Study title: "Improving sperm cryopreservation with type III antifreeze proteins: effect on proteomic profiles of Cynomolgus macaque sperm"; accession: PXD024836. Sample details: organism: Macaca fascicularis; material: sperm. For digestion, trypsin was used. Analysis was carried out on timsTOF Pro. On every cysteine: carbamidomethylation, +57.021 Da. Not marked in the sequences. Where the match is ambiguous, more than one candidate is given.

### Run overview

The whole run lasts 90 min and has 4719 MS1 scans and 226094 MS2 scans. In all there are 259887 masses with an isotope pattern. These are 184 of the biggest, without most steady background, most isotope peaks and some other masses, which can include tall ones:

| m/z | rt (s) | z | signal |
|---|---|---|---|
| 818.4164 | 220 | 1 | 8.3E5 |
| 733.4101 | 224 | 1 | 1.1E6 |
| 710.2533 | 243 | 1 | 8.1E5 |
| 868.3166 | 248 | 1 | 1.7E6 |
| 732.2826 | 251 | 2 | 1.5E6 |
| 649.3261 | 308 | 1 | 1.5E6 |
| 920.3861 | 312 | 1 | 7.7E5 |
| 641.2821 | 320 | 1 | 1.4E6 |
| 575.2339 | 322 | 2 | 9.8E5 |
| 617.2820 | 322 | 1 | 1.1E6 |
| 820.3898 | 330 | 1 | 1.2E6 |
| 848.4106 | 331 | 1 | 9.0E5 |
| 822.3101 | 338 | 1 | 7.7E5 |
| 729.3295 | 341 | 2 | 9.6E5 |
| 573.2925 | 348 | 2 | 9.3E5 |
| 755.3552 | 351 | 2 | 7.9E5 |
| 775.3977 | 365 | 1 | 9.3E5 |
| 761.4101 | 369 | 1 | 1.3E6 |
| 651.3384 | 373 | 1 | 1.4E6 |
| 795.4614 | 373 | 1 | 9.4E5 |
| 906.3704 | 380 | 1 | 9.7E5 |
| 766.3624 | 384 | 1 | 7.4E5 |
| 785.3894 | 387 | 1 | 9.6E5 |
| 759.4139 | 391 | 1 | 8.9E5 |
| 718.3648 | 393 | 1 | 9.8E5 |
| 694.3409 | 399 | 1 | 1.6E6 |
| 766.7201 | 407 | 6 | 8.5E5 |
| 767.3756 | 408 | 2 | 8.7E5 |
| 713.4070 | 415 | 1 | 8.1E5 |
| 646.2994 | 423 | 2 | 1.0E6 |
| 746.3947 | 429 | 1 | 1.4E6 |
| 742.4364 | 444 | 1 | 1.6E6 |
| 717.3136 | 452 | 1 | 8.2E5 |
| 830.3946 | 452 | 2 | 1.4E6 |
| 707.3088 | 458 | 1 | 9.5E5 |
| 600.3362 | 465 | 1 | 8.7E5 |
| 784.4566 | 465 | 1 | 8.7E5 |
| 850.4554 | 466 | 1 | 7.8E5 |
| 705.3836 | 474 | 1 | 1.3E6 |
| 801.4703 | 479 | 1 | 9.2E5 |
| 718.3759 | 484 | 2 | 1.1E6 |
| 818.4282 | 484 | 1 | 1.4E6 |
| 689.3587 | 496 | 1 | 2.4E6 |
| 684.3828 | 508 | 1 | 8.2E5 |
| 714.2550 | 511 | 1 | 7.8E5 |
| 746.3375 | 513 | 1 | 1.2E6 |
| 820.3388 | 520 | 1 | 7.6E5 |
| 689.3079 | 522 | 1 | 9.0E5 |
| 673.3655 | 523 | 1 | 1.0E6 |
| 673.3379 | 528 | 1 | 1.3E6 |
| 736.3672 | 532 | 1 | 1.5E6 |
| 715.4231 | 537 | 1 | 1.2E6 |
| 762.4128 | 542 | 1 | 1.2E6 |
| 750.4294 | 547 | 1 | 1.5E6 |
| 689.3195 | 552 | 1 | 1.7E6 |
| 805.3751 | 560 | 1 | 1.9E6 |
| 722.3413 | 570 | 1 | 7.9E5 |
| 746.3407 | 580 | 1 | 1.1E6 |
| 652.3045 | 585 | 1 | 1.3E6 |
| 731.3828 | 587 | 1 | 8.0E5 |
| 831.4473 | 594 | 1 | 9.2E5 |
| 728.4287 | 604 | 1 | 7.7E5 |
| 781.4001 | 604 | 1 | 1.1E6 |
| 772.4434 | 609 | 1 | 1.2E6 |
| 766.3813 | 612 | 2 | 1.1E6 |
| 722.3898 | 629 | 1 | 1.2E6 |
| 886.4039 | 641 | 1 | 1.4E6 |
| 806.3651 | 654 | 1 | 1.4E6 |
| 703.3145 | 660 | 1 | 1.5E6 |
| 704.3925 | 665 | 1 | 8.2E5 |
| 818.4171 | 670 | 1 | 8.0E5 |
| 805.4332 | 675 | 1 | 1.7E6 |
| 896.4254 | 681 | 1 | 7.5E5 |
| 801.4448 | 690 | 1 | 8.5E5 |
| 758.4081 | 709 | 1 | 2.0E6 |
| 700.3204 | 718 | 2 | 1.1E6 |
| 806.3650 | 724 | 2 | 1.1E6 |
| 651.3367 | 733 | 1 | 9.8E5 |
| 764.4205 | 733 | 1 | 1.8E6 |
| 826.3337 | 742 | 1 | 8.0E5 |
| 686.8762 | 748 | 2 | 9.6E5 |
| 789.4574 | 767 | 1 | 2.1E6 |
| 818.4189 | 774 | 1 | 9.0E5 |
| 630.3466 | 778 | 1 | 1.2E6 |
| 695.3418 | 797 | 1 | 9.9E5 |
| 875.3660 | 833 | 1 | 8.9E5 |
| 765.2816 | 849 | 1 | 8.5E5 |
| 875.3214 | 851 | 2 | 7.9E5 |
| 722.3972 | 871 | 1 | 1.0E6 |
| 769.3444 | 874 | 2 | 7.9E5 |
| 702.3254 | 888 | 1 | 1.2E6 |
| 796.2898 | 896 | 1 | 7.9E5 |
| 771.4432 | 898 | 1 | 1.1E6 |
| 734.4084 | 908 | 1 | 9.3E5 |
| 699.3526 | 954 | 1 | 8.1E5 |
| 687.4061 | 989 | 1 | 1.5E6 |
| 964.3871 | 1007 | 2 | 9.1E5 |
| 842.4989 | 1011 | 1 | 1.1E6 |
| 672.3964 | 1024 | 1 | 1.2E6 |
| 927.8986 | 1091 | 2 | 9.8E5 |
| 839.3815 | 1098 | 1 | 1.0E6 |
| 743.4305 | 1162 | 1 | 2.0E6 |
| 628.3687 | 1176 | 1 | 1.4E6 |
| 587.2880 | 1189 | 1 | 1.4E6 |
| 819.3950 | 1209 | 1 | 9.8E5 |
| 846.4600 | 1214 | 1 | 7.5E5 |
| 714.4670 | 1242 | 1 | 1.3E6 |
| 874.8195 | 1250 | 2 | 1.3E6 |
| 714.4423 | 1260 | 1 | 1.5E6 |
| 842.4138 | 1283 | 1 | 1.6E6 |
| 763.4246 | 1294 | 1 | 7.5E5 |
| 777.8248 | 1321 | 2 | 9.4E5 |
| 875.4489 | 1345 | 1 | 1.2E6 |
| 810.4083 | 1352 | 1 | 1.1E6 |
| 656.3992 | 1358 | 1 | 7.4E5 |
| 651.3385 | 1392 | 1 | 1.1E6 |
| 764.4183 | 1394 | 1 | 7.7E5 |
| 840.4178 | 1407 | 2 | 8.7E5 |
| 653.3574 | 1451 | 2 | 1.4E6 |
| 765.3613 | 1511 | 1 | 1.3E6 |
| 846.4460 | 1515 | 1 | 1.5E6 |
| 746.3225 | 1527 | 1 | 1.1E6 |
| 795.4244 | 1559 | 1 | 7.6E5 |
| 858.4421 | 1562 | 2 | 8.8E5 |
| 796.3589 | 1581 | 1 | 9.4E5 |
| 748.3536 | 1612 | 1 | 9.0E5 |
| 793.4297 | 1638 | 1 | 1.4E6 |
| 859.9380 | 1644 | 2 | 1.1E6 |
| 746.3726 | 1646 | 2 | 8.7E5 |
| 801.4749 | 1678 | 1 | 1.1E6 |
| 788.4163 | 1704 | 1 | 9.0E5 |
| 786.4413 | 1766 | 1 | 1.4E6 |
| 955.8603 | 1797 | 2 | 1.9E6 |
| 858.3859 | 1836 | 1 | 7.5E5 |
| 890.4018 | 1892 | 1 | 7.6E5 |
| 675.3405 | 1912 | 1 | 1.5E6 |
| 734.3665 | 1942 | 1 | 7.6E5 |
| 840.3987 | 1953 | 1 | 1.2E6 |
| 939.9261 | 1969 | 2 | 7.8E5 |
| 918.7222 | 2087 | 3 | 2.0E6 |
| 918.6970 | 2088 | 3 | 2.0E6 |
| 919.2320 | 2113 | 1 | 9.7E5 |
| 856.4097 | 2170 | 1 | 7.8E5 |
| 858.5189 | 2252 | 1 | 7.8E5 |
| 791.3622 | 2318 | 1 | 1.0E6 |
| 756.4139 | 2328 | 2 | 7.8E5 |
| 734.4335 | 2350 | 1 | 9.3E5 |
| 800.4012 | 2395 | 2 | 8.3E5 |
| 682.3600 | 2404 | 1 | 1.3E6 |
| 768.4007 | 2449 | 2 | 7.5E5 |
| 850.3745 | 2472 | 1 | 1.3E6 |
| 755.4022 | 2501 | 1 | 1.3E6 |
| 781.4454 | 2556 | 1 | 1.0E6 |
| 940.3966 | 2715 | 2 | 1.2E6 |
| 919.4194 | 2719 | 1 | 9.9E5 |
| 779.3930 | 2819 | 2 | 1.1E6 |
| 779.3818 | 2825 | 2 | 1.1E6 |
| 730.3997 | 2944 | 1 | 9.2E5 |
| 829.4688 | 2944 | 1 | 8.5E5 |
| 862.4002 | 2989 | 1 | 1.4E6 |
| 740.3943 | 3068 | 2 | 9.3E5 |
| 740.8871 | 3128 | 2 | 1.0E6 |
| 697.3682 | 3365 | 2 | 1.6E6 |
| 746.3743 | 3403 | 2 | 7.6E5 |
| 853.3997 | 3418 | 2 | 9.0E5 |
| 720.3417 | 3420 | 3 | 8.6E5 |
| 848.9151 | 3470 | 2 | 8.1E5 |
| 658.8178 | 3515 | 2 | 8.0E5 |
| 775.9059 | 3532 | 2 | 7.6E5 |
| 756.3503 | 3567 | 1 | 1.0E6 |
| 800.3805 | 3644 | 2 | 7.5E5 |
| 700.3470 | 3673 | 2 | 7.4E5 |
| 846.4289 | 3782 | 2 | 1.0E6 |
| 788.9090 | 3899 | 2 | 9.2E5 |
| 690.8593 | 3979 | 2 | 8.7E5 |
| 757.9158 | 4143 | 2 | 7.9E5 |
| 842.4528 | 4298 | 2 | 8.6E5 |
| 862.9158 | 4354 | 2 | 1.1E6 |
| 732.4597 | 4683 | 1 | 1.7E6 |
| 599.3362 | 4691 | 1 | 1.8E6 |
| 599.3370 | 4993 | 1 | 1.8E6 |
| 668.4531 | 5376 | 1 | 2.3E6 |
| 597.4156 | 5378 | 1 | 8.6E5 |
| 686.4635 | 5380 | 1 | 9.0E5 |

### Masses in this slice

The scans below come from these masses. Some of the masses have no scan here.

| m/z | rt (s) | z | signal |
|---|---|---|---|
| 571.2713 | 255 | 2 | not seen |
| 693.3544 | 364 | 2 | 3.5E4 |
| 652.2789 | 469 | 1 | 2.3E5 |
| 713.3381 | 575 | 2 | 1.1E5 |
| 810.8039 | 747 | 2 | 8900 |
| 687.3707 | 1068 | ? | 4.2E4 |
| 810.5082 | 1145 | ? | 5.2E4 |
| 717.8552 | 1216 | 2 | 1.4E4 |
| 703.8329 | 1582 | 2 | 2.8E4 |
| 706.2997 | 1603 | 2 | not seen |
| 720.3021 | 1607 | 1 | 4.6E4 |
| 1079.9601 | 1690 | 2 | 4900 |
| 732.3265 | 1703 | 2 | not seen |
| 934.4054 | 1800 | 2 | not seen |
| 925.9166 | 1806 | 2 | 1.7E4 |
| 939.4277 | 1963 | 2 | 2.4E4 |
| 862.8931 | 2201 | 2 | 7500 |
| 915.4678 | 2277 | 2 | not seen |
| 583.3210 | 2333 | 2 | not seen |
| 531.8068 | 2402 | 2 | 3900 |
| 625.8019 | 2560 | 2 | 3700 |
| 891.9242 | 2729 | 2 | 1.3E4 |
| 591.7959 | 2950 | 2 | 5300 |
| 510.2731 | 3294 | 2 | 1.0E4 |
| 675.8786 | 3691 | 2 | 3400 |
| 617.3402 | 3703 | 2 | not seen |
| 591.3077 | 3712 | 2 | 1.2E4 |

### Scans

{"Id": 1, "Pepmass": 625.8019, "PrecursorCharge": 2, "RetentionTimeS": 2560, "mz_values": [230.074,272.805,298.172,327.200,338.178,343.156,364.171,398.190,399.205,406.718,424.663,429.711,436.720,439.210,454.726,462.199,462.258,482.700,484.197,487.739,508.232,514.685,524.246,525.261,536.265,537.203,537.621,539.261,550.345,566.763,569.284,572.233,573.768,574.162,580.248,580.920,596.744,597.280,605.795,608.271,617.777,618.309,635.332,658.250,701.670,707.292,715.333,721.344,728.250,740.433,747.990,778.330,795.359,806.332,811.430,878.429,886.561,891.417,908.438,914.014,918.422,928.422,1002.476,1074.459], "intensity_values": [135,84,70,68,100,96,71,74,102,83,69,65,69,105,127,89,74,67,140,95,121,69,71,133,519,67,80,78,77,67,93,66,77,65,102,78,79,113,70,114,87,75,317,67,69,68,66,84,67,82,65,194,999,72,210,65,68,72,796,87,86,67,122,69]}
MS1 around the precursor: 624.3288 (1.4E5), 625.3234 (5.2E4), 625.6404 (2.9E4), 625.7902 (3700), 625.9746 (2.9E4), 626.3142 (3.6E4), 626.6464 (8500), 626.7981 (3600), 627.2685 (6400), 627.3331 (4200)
Annotated peaks: {"y3 +SHR": 399.205, "y4 +H": 536.265, "y5 +V": 635.332, "y6 +C": 795.359, "y6^2": 398.190, "y7 +L": 908.438, "y7^2": 454.726, "b2 +DN": 230.074, "b3 +I": 343.156, "b6 +LCV": 715.333, "y5-NH3": 618.309, "y6-NH3": 778.330, "y7-NH3": 891.417, "b4-NH3": 439.210}
Proposed sequence: DNILCVHSHR
ID confidence: firm

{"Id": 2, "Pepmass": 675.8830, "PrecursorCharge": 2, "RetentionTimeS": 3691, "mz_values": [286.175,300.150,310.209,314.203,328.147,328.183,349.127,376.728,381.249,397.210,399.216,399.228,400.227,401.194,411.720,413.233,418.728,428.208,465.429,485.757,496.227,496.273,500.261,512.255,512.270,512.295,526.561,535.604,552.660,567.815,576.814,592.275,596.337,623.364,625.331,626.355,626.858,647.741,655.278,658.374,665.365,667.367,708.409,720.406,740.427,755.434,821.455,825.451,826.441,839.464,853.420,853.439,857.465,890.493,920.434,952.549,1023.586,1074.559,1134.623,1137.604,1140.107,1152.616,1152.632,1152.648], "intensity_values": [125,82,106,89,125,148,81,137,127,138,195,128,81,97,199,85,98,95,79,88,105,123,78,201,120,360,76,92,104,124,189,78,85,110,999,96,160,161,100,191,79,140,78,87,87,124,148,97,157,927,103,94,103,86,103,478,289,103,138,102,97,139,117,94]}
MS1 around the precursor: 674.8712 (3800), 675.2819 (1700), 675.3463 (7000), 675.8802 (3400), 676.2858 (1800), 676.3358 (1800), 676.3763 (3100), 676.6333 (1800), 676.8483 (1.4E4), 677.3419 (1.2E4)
Annotated peaks: {"y4": 512.255, "y5 +L": 625.331, "y7 +TL": 839.464, "y8 +L": 952.549, "y9 +A": 1023.586, "y9^2": 512.295, "y10 +E": 1152.632, "y10^2": 576.814, "y11^2 +V": 626.355, "b3 +VVE": 328.183, "b4 +A": 399.228, "y7-H2O": 821.455, "y7-NH3^2": 411.720, "y10-H2O": 1134.623, "y10-H2O^2": 567.815, "prec-NH3^2": 667.367, "int. ALT": 286.175, "int. VEAL": 413.233}
Proposed sequence: VVEALTLLNNHK
ID confidence: firm

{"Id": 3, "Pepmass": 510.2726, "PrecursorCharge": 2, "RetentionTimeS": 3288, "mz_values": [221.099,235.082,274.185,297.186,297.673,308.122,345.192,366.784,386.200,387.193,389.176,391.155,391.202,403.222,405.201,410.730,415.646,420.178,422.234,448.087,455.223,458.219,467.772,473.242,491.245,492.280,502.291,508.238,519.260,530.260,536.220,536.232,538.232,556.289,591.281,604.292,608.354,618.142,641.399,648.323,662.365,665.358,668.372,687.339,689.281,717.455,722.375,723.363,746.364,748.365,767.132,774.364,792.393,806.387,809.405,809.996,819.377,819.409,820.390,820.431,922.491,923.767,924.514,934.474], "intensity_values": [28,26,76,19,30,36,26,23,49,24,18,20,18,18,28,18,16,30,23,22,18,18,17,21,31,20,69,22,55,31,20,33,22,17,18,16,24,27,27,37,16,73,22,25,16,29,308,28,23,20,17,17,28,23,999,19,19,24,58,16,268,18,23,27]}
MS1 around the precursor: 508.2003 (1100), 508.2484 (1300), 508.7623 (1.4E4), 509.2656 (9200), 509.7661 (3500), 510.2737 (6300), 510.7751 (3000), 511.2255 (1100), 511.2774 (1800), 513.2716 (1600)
Annotated peaks: {"y2 +VR": 274.185, "y3 +E": 403.222, "y4 +V": 502.291, "y5 +Y": 665.358, "y6 +G": 722.375, "y7 +S": 809.405, "y7^2": 405.201, "y8 +L": 922.491, "b7": 746.364, "y3-NH3": 386.200, "y5-NH3": 648.323, "int. SGY": 308.122, "int. YVEV": 491.245}
Proposed sequence: PLSGYVEVR
ID confidence: firm

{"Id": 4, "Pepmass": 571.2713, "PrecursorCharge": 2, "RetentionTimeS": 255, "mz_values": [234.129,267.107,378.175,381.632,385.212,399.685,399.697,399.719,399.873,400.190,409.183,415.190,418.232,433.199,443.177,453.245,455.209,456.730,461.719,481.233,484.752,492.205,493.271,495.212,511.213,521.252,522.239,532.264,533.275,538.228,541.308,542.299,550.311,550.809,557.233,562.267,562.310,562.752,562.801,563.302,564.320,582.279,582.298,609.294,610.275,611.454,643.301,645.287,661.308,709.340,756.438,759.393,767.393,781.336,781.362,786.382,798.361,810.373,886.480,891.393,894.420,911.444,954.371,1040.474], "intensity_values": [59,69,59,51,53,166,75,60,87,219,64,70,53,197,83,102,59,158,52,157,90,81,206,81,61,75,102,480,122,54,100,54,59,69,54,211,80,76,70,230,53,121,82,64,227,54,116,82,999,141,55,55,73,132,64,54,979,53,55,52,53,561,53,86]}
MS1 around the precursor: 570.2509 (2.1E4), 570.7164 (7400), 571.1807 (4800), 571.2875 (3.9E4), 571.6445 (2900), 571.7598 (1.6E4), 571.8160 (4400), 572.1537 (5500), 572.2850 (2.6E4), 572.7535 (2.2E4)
Annotated peaks: {"y3 +EER": 433.199, "y4 +V": 532.264, "y5 +E": 661.308, "y6 +H": 798.361, "y6^2": 399.685, "y7 +L": 911.444, "b4": 481.233, "b5 +E": 610.275, "b6 +V": 709.340, "y3-H2O": 415.190, "y5-H2O": 643.301, "y6-NH3": 781.336, "y7-NH3": 894.420, "a5": 582.279, "prec-H2O^2": 562.267, "prec-NH3^2": 562.752, "int. HE": 267.107, "int. HEVE": 495.212}
Proposed sequence: TELHEVEER
ID confidence: fair
Not ruled out: TEIHEVEER (speculative)
The I/L forms fit the peaks equally well.

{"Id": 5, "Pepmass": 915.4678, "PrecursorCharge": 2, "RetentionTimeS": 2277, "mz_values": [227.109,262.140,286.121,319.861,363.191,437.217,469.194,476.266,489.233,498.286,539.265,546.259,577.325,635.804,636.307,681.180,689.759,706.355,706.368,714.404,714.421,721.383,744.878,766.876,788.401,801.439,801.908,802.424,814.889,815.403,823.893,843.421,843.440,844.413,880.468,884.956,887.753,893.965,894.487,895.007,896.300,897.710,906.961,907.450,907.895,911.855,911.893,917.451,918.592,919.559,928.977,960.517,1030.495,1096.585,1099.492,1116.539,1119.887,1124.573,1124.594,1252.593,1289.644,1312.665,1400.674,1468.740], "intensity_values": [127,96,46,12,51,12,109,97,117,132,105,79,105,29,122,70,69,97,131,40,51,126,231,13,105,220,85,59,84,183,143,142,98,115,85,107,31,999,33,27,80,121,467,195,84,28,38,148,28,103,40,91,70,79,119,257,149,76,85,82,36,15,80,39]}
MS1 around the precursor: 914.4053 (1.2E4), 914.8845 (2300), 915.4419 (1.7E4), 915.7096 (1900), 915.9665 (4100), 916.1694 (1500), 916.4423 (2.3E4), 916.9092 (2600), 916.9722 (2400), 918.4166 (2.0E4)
Annotated peaks: {"y3 +TSR": 363.191, "y5 +TL": 577.325, "y6 +E": 706.368, "y7 +H": 843.440, "y9 +SW": 1116.539, "y14^2": 801.908, "b7": 714.421, "b8 +S": 801.439, "b10 +WH": 1124.594, "y9-NH3": 1099.492, "a10": 1096.585, "prec-NH3^2": 906.961}
Proposed sequence: [Carbamyl]-AIASSLKSWHETLTSR
ID confidence: tentative

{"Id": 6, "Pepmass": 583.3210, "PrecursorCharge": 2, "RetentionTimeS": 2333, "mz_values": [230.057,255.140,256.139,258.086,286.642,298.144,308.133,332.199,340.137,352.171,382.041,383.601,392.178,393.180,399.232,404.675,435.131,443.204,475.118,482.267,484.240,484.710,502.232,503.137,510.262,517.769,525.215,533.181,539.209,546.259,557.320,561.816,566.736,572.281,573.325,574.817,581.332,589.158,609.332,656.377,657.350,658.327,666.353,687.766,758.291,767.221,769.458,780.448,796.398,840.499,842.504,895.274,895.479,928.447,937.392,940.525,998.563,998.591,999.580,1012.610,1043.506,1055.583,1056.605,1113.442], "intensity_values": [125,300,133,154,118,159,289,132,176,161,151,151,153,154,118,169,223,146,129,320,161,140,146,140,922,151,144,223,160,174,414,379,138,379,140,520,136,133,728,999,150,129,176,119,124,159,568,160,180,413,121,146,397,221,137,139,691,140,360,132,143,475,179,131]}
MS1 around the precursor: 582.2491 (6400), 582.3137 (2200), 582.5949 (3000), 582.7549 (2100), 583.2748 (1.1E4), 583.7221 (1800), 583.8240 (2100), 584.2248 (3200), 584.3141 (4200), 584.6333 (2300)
Annotated peaks: -
Proposed sequence: none found

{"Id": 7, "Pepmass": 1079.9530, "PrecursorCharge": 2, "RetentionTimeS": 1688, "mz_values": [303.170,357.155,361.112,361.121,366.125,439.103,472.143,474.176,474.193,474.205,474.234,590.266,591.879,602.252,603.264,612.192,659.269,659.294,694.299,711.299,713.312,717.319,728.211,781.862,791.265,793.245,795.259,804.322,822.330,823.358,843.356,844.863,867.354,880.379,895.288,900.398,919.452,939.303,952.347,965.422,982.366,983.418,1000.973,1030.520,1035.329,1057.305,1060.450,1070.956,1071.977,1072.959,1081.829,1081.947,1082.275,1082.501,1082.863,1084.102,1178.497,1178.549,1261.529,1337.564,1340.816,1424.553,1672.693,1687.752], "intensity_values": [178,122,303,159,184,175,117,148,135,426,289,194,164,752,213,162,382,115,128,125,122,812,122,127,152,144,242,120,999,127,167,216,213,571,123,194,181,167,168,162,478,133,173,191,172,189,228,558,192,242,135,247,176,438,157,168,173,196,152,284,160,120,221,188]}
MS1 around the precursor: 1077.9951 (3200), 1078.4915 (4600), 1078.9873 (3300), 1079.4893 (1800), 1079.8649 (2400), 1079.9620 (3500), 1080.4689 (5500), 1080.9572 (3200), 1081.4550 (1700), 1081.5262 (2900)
Annotated peaks: {"y2 +QR": 303.170, "y4 +GN": 474.234, "y6 +QD": 717.319, "y7 +Y": 880.379, "y11": 1337.564, "y14^2 +QGY": 843.356, "b3 +CAE": 361.121, "b4 +L": 474.205, "b5 +Q": 602.252, "b6 +G": 659.294, "b7 +Y": 822.330, "b8 +C": 982.366, "b10 +PV": 1178.497, "b7-H2O": 804.322, "b11-H2O": 1261.529, "b12-H2O": 1424.553, "prec-H2O^2": 1070.956, "int. CPV": 357.155}
Proposed sequence: CAELQGYCPVTYQDGNQR
ID confidence: firm

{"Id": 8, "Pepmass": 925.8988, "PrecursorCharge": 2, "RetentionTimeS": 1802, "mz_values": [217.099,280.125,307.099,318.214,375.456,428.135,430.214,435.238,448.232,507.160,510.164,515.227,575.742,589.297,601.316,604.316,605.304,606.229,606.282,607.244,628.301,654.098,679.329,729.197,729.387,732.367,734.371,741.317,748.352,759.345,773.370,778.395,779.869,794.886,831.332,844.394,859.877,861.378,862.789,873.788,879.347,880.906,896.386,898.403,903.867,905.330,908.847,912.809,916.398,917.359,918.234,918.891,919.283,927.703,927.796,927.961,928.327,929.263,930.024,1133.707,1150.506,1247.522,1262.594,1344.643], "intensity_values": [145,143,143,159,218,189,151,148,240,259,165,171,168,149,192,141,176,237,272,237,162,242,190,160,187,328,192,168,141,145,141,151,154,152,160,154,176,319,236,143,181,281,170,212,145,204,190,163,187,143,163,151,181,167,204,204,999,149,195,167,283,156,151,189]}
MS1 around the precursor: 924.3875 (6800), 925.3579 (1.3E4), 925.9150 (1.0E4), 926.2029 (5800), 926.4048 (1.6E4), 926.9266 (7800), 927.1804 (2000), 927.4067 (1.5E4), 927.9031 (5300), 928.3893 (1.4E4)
Annotated peaks: {"y3 +CIR": 448.232, "y5 +GV": 604.316, "y7 +EQ[Ammonia-loss]": 844.394, "y11": 1344.643, "b4": 507.160, "b5 +V": 606.229, "b7 +LC": 879.347}
Proposed sequence: MCSQVLCQEQ[Ammonia-loss]GVCIR
ID confidence: speculative
Not ruled out: MCSQVLCQ[Ammonia-loss]EQGVCIR (speculative)
Localization is not certain.

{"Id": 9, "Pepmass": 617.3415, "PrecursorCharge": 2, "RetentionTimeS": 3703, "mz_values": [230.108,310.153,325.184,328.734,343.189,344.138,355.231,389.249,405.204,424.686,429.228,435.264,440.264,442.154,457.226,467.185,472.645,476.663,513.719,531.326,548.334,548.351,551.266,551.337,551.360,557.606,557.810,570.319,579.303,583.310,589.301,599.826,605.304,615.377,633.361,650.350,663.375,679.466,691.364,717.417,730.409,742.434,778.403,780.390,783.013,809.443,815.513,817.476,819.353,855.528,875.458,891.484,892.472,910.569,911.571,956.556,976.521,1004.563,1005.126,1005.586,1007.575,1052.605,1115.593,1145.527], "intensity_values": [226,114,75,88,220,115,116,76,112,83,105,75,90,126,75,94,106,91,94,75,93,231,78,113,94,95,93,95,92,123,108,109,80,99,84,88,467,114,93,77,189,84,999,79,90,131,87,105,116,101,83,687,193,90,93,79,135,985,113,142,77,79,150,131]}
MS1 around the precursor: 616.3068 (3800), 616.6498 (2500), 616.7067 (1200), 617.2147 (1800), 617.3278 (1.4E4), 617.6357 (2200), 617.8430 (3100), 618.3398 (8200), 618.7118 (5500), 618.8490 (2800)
Annotated peaks: {"y3 +FIR": 435.264, "y4 +I": 548.351, "y5 +D": 663.375, "y6 +D": 778.403, "y7 +L": 891.484, "y8 +L": 1004.563, "b2 +TQ": 230.108, "b3 +L": 343.189, "y4-NH3": 531.326, "y9-NH3": 1115.593, "y9-H2O^2": 557.810, "b3-H2O": 325.184, "int. QLL": 355.231, "int. LLDD": 457.226}
Proposed sequence: TQLLDDIFIR
ID confidence: firm

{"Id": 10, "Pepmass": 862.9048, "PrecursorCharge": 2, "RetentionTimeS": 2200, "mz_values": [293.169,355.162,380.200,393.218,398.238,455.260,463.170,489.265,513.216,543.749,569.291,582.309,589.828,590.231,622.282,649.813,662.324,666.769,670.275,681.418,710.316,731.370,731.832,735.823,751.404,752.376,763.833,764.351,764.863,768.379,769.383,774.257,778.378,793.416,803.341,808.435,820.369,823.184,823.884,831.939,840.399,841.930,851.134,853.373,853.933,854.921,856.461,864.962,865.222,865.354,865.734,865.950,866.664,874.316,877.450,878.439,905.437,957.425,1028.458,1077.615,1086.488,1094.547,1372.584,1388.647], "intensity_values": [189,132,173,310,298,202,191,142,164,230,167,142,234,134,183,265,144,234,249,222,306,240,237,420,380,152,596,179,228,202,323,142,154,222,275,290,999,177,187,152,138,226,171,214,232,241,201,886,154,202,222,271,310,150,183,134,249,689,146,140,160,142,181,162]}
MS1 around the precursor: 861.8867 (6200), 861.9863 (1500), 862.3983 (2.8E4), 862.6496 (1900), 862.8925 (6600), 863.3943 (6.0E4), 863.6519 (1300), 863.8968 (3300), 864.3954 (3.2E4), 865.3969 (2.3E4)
Annotated peaks: {"y7": 820.369, "y8 +H": 957.425, "y9 +A": 1028.458, "y12^2 +SAG": 622.282, "y13 +E": 1372.584, "y15^2 +GP": 763.833, "b6": 569.291, "b9 +AGA": 768.379, "b10 +H": 905.437, "y7-NH3": 803.341}
Proposed sequence: VVGPESAGAHPGPACYR
ID confidence: good

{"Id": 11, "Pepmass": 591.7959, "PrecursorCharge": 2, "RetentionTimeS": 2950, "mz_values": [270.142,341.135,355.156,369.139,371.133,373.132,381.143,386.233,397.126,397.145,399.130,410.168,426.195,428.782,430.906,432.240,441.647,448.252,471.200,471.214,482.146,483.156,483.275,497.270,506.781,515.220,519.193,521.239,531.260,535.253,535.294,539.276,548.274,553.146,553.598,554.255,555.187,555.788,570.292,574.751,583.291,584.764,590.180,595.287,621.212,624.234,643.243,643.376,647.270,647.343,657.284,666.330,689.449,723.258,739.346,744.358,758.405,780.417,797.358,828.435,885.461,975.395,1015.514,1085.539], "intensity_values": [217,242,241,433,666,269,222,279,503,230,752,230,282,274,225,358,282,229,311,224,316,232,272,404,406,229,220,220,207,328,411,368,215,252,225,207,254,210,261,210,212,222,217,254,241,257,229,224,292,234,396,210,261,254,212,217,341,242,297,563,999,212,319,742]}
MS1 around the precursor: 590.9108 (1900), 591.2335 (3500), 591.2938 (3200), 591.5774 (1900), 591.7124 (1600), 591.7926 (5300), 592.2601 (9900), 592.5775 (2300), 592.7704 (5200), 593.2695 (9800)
Annotated peaks: {"y4": 386.233, "y8": 828.435, "y9 +G": 885.461, "y11 +AE": 1085.539, "b4": 355.156, "b5 +A": 426.195, "b6 +L": 539.276, "b8 +EE": 797.358, "y5-H2O": 497.270, "a3": 270.142, "prec-NH3^2": 583.291}
Proposed sequence: PAEGALEEAPAK
ID confidence: firm

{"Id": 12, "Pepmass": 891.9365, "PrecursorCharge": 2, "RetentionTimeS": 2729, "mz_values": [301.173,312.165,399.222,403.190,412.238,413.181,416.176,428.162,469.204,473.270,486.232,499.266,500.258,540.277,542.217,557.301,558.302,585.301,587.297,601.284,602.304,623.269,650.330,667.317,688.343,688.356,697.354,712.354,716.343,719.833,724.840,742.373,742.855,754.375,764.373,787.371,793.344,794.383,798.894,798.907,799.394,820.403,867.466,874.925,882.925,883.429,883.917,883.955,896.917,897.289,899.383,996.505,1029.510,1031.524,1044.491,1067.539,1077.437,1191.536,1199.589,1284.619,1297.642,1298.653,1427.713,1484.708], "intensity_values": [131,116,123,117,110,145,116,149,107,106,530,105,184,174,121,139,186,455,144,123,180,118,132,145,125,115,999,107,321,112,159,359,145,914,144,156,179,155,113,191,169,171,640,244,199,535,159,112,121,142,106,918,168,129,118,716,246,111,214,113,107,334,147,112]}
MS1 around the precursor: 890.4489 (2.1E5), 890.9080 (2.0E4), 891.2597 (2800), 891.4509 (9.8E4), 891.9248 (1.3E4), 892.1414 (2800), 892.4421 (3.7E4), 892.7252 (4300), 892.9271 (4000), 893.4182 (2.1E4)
Annotated peaks: {"y4": 499.266, "y6 +PT": 697.354, "y7 +G": 754.375, "y8 +I": 867.466, "y9 +E": 996.505, "y10 +A": 1067.539, "y12 +VM": 1297.642, "y14^2 +GE": 742.373, "y15^2 +L": 798.907, "b4": 486.232, "b5 +V": 585.301, "b6 +M": 716.343, "b7 +A": 787.371, "b9 +EI": 1029.510, "b12 +GPT": 1284.619, "a5": 557.301, "a6": 688.343, "prec-H2O^2": 882.925, "prec-NH3^2": 883.429, "int. LGEV": 399.222}
Proposed sequence: WLGEVMAEIGPTHSQK
ID confidence: firm

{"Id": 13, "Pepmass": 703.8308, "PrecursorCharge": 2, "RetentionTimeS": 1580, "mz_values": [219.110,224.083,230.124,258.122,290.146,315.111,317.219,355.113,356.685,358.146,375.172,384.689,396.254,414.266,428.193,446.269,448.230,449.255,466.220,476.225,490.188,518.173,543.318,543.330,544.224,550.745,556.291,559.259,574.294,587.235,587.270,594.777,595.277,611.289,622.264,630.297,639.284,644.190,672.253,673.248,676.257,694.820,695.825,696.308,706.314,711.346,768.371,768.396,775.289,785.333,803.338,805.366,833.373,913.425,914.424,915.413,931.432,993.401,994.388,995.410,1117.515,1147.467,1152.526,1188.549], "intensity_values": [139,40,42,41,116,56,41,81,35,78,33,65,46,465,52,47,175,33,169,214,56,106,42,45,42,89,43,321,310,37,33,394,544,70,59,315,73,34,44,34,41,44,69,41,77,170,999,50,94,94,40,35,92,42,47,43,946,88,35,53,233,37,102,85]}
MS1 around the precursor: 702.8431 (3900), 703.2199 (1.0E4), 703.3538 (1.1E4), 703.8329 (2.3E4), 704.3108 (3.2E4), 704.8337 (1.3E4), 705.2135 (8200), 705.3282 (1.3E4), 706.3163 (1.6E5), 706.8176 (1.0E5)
Annotated peaks: {"y3 +GLK": 317.219, "y4 +P": 414.266, "y5 +C": 574.294, "y6 +H": 711.346, "y7 +G": 768.371, "y7^2": 384.689, "y8 +Y": 931.432, "y8^2": 466.220, "y9 +W": 1117.515, "y9^2": 559.259, "y10 +A": 1188.549, "y10^2": 594.777, "y11^2 +A": 630.297, "b2 +FA": 219.110, "b3 +A": 290.146, "b4 +W": 476.225, "b5 +Y": 639.284, "b6 +G": 696.308, "b7 +H": 833.373, "b8 +C": 993.401, "b10 +PG": 1147.467, "y4-H2O": 396.254, "y9-NH3^2": 550.745, "a4": 448.230, "a5": 611.289, "a7": 805.366, "prec-H2O^2": 694.820, "int. AW-CO": 230.124, "int. AW": 258.122, "int. CPG": 315.111, "int. GHC": 355.113, "int. YGH": 358.146, "int. CPGL": 428.193, "int. YGHC": 518.173, "int. WYGH": 544.224, "y10^2+i": 595.277}
Proposed sequence: FAAWYGHCPGLK
ID confidence: firm

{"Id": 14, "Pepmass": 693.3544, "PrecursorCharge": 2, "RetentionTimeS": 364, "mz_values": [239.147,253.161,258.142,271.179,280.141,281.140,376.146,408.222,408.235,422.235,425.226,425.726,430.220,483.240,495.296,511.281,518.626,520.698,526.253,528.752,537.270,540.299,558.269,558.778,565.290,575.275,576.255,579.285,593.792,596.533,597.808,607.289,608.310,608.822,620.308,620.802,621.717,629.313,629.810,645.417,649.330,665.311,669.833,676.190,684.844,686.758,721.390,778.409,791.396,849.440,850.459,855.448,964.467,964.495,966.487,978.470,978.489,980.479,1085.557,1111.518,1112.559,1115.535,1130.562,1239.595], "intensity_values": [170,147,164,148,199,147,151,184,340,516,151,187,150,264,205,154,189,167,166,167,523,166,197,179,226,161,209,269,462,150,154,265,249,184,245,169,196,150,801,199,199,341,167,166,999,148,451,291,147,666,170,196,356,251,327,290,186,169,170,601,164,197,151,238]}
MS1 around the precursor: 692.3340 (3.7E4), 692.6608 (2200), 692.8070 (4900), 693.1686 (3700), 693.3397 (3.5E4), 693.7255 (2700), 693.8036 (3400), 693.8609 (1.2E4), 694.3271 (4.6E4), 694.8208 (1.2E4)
Annotated peaks: {"y3 +FQK": 422.235, "y5 +QD": 665.311, "y6 +L": 778.409, "y7 +A": 849.440, "y8 +E": 978.489, "y9 +H": 1115.535, "y9^2": 558.269, "y10^2 +A": 593.792, "y11^2 +A": 629.313, "b3 +KAA": 271.179, "b4 +H": 408.235, "b5 +E": 537.270, "b6 +A": 608.310, "b7 +L": 721.390, "b8^2 +Q": 425.226, "b9 +D": 964.495, "b11 +FQ": 1239.595, "b11^2": 620.308, "y2-NH3": 258.142, "y11-NH3^2": 620.802, "b3-H2O": 253.161, "prec-NH3^2": 684.844}
Proposed sequence: KAAHEALQDFQK
ID confidence: firm

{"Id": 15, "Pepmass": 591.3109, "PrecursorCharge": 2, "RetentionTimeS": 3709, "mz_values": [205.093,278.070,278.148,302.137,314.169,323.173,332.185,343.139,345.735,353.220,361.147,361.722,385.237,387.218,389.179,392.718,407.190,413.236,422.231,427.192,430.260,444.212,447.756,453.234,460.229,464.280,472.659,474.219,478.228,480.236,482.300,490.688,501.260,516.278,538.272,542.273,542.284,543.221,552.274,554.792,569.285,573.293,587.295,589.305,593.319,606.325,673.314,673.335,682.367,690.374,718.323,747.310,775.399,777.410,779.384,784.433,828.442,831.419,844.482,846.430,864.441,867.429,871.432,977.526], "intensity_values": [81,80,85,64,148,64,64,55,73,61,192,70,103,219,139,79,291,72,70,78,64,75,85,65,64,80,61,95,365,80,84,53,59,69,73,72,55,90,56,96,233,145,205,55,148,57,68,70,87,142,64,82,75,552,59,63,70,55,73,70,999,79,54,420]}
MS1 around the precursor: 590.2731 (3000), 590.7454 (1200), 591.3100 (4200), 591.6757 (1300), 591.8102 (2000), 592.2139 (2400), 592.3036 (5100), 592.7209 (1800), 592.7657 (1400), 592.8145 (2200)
Annotated peaks: {"y2 +MK": 278.148, "y3 +E": 407.190, "y4 +A": 478.228, "y6 +VI": 690.374, "y7 +S": 777.410, "y8 +S": 864.441, "y9 +L": 977.526, "b2 +GF": 205.093, "y3-H2O": 389.179, "y8-H2O": 846.430, "b6-H2O": 573.293, "int. IAE": 314.169, "int. LSSV": 387.218, "int. VIAE": 413.236}
Proposed sequence: GFLSSVIAEMK
ID confidence: firm

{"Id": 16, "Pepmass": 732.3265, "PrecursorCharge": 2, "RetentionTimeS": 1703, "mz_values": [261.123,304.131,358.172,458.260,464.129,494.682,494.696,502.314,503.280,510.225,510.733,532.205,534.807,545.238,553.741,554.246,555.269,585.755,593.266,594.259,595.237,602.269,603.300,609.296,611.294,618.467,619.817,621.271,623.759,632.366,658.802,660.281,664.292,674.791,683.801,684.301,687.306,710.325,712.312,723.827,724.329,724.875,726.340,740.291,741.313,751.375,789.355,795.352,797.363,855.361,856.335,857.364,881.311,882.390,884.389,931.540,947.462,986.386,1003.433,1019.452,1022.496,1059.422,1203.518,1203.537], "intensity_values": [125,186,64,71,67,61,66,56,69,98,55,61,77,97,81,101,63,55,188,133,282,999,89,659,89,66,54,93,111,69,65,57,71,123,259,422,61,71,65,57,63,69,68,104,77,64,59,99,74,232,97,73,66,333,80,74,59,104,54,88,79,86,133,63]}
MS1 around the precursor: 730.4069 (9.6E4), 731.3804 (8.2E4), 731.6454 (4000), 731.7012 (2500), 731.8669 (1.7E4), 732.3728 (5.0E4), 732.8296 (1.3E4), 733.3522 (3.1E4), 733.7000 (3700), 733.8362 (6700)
Annotated peaks: {"y5": 609.296, "y6 +D": 724.329, "y7 +A": 795.352, "y8 +S": 882.390, "y9 +H": 1019.452, "y9^2": 510.225, "y10^2 +S": 553.741, "y11 +P": 1203.537, "y11^2": 602.269, "y12^2 +Y": 683.801, "b2 +PY": 261.123, "b3 +P": 358.172, "b8": 855.361, "b11^2 +PYM": 623.759, "y10-NH3^2": 545.238, "y11-H2O^2": 593.266, "y12-H2O^2": 674.791, "prec-NH3^2": 723.827, "int. PSHSAD": 595.237, "y10^2+i": 554.246, "y12^2+i": 684.301}
Proposed sequence: PYPSHSADPYMAK
ID confidence: firm

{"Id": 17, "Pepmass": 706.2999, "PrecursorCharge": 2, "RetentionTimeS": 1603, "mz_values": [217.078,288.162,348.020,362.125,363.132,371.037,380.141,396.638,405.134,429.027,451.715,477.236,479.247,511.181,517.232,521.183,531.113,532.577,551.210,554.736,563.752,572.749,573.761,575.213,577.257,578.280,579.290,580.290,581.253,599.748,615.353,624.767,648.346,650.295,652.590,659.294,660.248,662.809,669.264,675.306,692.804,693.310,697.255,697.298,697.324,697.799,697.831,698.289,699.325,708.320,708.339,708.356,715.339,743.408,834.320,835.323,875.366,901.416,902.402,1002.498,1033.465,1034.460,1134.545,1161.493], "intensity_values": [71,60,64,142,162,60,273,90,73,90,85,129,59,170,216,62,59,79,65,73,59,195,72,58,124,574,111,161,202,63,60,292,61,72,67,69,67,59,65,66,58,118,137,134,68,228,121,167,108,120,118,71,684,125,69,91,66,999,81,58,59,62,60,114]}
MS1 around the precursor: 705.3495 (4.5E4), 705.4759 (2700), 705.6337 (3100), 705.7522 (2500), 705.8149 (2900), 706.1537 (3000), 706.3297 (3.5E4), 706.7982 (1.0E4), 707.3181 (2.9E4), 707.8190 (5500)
Annotated peaks: {"y4": 477.236, "y5 +T": 578.280, "y6 +H": 715.339, "y7 +W": 901.416, "y9 +EM": 1161.493, "y9^2": 581.253, "y10^2 +S": 624.767, "b3 +YSE": 380.141, "b4 +M": 511.181, "b5 +W": 697.255, "b6 +H": 834.320, "y6-H2O": 697.324, "b3-H2O": 362.125, "a5": 669.264, "prec-H2O^2": 697.298, "int. SE": 217.078}
Proposed sequence: YSEMWHTQSSR
ID confidence: firm

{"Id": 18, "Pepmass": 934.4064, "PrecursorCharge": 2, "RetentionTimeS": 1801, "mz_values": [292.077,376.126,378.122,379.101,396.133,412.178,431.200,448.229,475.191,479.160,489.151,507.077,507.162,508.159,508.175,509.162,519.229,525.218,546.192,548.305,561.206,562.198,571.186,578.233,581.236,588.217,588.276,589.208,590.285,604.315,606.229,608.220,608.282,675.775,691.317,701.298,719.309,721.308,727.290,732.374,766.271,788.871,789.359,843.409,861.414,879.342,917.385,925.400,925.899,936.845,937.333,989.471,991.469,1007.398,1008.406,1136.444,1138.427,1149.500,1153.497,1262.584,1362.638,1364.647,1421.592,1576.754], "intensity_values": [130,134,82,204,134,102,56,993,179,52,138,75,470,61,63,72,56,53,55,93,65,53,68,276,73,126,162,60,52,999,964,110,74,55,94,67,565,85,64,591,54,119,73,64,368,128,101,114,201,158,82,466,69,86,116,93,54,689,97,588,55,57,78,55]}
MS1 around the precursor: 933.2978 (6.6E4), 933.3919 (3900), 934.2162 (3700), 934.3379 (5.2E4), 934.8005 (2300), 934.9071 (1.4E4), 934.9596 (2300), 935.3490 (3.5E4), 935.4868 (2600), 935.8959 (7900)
Annotated peaks: {"y3 +CIR": 448.229, "y5 +GV": 604.315, "y6 +Q": 732.374, "y7 +E": 861.414, "y8 +Q": 989.471, "y9 +C": 1149.500, "y10 +L": 1262.584, "y13 +SQV": 1576.754, "y13^2": 788.871, "b2 +MC": 292.077, "b3 +S": 379.101, "b4 +Q": 507.162, "b5 +V": 606.229, "b6 +L": 719.309, "b7 +C": 879.342, "b8 +Q": 1007.398, "b9 +E": 1136.444, "y3-NH3": 431.200, "y7-H2O": 843.409, "b4-H2O": 489.151, "b5-H2O": 588.217, "b5-NH3": 589.208, "b6-H2O": 701.298, "a5": 578.233, "a6": 691.317, "prec-H2O^2": 925.400, "prec-NH3^2": 925.899, "int. CSQ": 376.126, "int. CSQV": 475.191, "int. CQEQ": 546.192}
Proposed sequence: MCSQVLCQEQGVCIR
ID confidence: firm

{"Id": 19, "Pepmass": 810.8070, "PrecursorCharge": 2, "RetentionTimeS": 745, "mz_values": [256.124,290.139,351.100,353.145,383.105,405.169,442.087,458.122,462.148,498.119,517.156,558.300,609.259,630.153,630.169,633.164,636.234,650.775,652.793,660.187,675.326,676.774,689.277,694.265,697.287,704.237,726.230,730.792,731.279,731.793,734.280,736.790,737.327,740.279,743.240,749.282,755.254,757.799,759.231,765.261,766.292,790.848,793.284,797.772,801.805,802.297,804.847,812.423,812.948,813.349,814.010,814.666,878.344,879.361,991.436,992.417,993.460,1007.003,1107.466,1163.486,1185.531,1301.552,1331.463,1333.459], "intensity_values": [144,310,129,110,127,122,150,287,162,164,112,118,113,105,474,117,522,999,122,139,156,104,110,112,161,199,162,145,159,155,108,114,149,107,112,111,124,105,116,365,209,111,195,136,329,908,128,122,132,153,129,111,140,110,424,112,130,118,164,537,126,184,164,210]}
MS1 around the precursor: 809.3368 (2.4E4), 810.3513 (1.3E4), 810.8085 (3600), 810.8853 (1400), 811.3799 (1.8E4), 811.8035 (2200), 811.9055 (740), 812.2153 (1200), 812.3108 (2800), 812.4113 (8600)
Annotated peaks: {"y2 +DR": 290.139, "y3 +D": 405.169, "y5 +CA": 636.234, "y8 +LLE": 991.436, "y10 +GD": 1163.486, "y11^2 +H": 650.775, "y12^2 +C": 730.792, "b3 +CCH": 458.122, "b5 +GD": 630.169, "b11": 1331.463, "prec-H2O^2": 801.805, "prec-NH3^2": 802.297}
Proposed sequence: CCHGDLLECADDR
ID confidence: firm

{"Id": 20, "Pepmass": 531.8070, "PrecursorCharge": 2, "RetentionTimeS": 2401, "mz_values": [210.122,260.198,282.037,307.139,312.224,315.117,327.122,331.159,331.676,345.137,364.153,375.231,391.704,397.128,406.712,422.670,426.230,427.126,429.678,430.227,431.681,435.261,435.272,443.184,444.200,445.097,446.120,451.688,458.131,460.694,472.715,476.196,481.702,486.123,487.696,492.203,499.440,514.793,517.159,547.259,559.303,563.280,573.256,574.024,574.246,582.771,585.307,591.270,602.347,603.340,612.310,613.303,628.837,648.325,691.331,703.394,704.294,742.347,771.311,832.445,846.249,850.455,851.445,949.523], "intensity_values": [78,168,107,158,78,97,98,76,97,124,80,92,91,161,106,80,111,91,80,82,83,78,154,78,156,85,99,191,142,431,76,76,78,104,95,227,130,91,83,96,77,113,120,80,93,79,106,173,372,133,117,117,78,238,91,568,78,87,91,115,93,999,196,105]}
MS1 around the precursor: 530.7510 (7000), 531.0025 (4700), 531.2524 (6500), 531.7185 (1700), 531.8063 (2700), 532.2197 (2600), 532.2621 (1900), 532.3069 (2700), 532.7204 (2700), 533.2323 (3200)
Annotated peaks: {"y2 +LK": 260.198, "y5 +DQV": 602.347, "y6 +T": 703.394, "y7 +F": 850.455, "y8 +V": 949.523, "y7-H2O": 832.445, "int. TDQ": 345.137, "int. FTDQ": 492.203}
Proposed sequence: LVFTDQVLK
ID confidence: fair
Not ruled out: IVFTDQVLK (speculative)
The I/L forms fit the peaks equally well.

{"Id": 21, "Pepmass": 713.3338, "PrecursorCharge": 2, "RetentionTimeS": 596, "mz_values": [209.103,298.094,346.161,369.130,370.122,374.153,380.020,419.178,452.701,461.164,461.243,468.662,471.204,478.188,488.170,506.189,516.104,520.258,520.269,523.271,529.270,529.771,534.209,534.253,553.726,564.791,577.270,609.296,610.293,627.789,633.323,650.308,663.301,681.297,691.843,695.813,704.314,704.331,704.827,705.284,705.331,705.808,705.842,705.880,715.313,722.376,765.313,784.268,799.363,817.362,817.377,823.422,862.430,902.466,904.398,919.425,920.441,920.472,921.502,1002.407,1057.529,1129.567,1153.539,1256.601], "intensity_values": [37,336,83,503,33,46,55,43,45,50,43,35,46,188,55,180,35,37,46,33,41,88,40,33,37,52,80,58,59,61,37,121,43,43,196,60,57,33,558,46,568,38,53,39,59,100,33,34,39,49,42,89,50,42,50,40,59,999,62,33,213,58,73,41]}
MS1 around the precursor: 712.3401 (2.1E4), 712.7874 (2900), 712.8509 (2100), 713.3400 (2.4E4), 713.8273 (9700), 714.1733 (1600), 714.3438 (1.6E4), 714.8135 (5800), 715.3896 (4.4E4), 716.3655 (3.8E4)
Annotated peaks: {"y5": 609.296, "y6 +L": 722.376, "y7 +T": 823.422, "y8 +P": 920.472, "y9 +H": 1057.529, "y9^2": 529.270, "y10^2 +A": 564.791, "y11^2 +H": 633.323, "b2 +CH": 298.094, "b3 +A": 369.130, "b4 +H": 506.189, "b7 +PTL": 817.377, "b8 +S": 904.398, "b8^2": 452.701, "y8-H2O": 902.466, "y9-H2O^2": 520.269, "b4-H2O": 488.170, "b7-H2O": 799.363, "prec-H2O^2": 704.331, "prec-NH3^2": 704.827, "int. HA": 209.103, "int. HAH": 346.161, "prec-NH3^2+i": 705.331}
Proposed sequence: CHAHPTLSEAFR
ID confidence: firm

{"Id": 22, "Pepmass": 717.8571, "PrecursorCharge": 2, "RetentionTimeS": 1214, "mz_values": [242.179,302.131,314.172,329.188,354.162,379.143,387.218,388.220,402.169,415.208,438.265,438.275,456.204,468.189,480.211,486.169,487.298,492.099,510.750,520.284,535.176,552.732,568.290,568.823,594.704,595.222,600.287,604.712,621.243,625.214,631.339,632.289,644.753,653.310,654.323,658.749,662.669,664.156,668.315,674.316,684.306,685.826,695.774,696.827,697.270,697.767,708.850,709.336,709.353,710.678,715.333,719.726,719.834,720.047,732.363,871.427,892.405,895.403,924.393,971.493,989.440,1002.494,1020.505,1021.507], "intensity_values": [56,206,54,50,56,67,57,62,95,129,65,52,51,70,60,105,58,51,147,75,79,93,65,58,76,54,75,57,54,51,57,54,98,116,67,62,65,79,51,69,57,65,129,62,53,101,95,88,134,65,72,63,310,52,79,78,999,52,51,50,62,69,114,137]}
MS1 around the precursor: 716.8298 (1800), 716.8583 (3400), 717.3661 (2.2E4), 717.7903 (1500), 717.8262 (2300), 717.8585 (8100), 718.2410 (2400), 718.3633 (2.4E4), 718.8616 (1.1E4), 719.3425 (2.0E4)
Annotated peaks: {"y3 +GPR": 329.188, "y6 +SSE": 632.289, "y8 +PY": 892.405, "y9 +K": 1020.505, "y9^2": 510.750, "b3 +TEA": 302.131, "b4 +L": 415.208, "y9-H2O": 1002.494, "a4": 387.218, "prec-H2O^2": 708.850, "prec-NH3^2": 709.336, "int. PYSSEG": 621.243, "prec-H2O^2+i": 709.353, "y9+i": 1021.507}
Proposed sequence: TEALKPYSSEGPR
ID confidence: fair

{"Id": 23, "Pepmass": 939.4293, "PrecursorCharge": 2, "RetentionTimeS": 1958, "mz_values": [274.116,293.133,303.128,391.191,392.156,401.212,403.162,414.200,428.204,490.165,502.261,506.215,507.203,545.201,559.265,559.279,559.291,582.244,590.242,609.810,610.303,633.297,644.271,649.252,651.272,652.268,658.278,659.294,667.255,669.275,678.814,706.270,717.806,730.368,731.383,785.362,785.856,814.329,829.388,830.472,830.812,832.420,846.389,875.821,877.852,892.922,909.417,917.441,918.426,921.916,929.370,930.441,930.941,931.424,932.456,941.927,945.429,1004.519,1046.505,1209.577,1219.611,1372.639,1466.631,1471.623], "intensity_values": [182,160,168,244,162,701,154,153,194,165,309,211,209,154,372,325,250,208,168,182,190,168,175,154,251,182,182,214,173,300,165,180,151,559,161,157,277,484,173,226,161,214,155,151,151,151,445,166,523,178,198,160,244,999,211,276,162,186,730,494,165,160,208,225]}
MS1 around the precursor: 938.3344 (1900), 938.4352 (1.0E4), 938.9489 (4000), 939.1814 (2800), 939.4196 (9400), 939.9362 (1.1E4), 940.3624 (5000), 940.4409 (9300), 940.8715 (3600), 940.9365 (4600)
Annotated peaks: {"y3 +PER": 401.212, "y4 +T": 502.261, "y5 +G": 559.279, "y6 +K[Carbamyl]": 730.368, "y8 +TT": 932.456, "y9 +N": 1046.505, "y10 +Y": 1209.577, "y11 +Y": 1372.639, "b4": 391.191, "b5 +D": 506.215, "b6 +Y": 669.275, "y13-NH3^2": 785.362, "b3-H2O": 274.116, "b6-H2O": 651.272, "b7-H2O": 814.329, "b8-NH3": 929.370, "prec-H2O^2": 930.441, "prec-NH3^2": 930.941}
Proposed sequence: GFSVDYYNTTK[Carbamyl]GTPER
ID confidence: tentative

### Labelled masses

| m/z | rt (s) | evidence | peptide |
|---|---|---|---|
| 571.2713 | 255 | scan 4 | TELHEVEER (I or L uncertain) |
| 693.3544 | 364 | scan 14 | KAAHEALQDFQK |
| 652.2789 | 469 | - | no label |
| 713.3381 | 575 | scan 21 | CHAHPTLSEAFR |
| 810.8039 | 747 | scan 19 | CCHGDLLECADDR |
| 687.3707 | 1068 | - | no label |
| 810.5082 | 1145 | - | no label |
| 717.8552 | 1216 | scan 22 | TEALKPYSSEGPR (uncertain) |
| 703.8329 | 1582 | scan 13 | FAAWYGHCPGLK |
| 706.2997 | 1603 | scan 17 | YSEMWHTQSSR |
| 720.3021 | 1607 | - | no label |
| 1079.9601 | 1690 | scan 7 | CAELQGYCPVTYQDGNQR |
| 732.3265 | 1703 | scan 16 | PYPSHSADPYMAK |
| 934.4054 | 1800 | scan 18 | MCSQVLCQEQGVCIR |
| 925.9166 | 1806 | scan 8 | MCSQVLCQEQ[Ammonia-loss]GVCIR (only a guess) |
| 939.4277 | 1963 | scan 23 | GFSVDYYNTTK[Carbamyl]GTPER (only a guess) |
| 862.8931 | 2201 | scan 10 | VVGPESAGAHPGPACYR |
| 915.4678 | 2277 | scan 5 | [Carbamyl]-AIASSLKSWHETLTSR (only a guess) |
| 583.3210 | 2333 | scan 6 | no label |
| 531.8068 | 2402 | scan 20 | LVFTDQVLK (I or L uncertain) |
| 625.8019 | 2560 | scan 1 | DNILCVHSHR |
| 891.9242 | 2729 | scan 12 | WLGEVMAEIGPTHSQK |
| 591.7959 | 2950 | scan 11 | PAEGALEEAPAK |
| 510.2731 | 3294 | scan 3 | PLSGYVEVR |
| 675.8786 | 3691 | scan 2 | VVEALTLLNNHK |
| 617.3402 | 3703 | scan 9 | TQLLDDIFIR |
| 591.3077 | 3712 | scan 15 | GFLSSVIAEMK |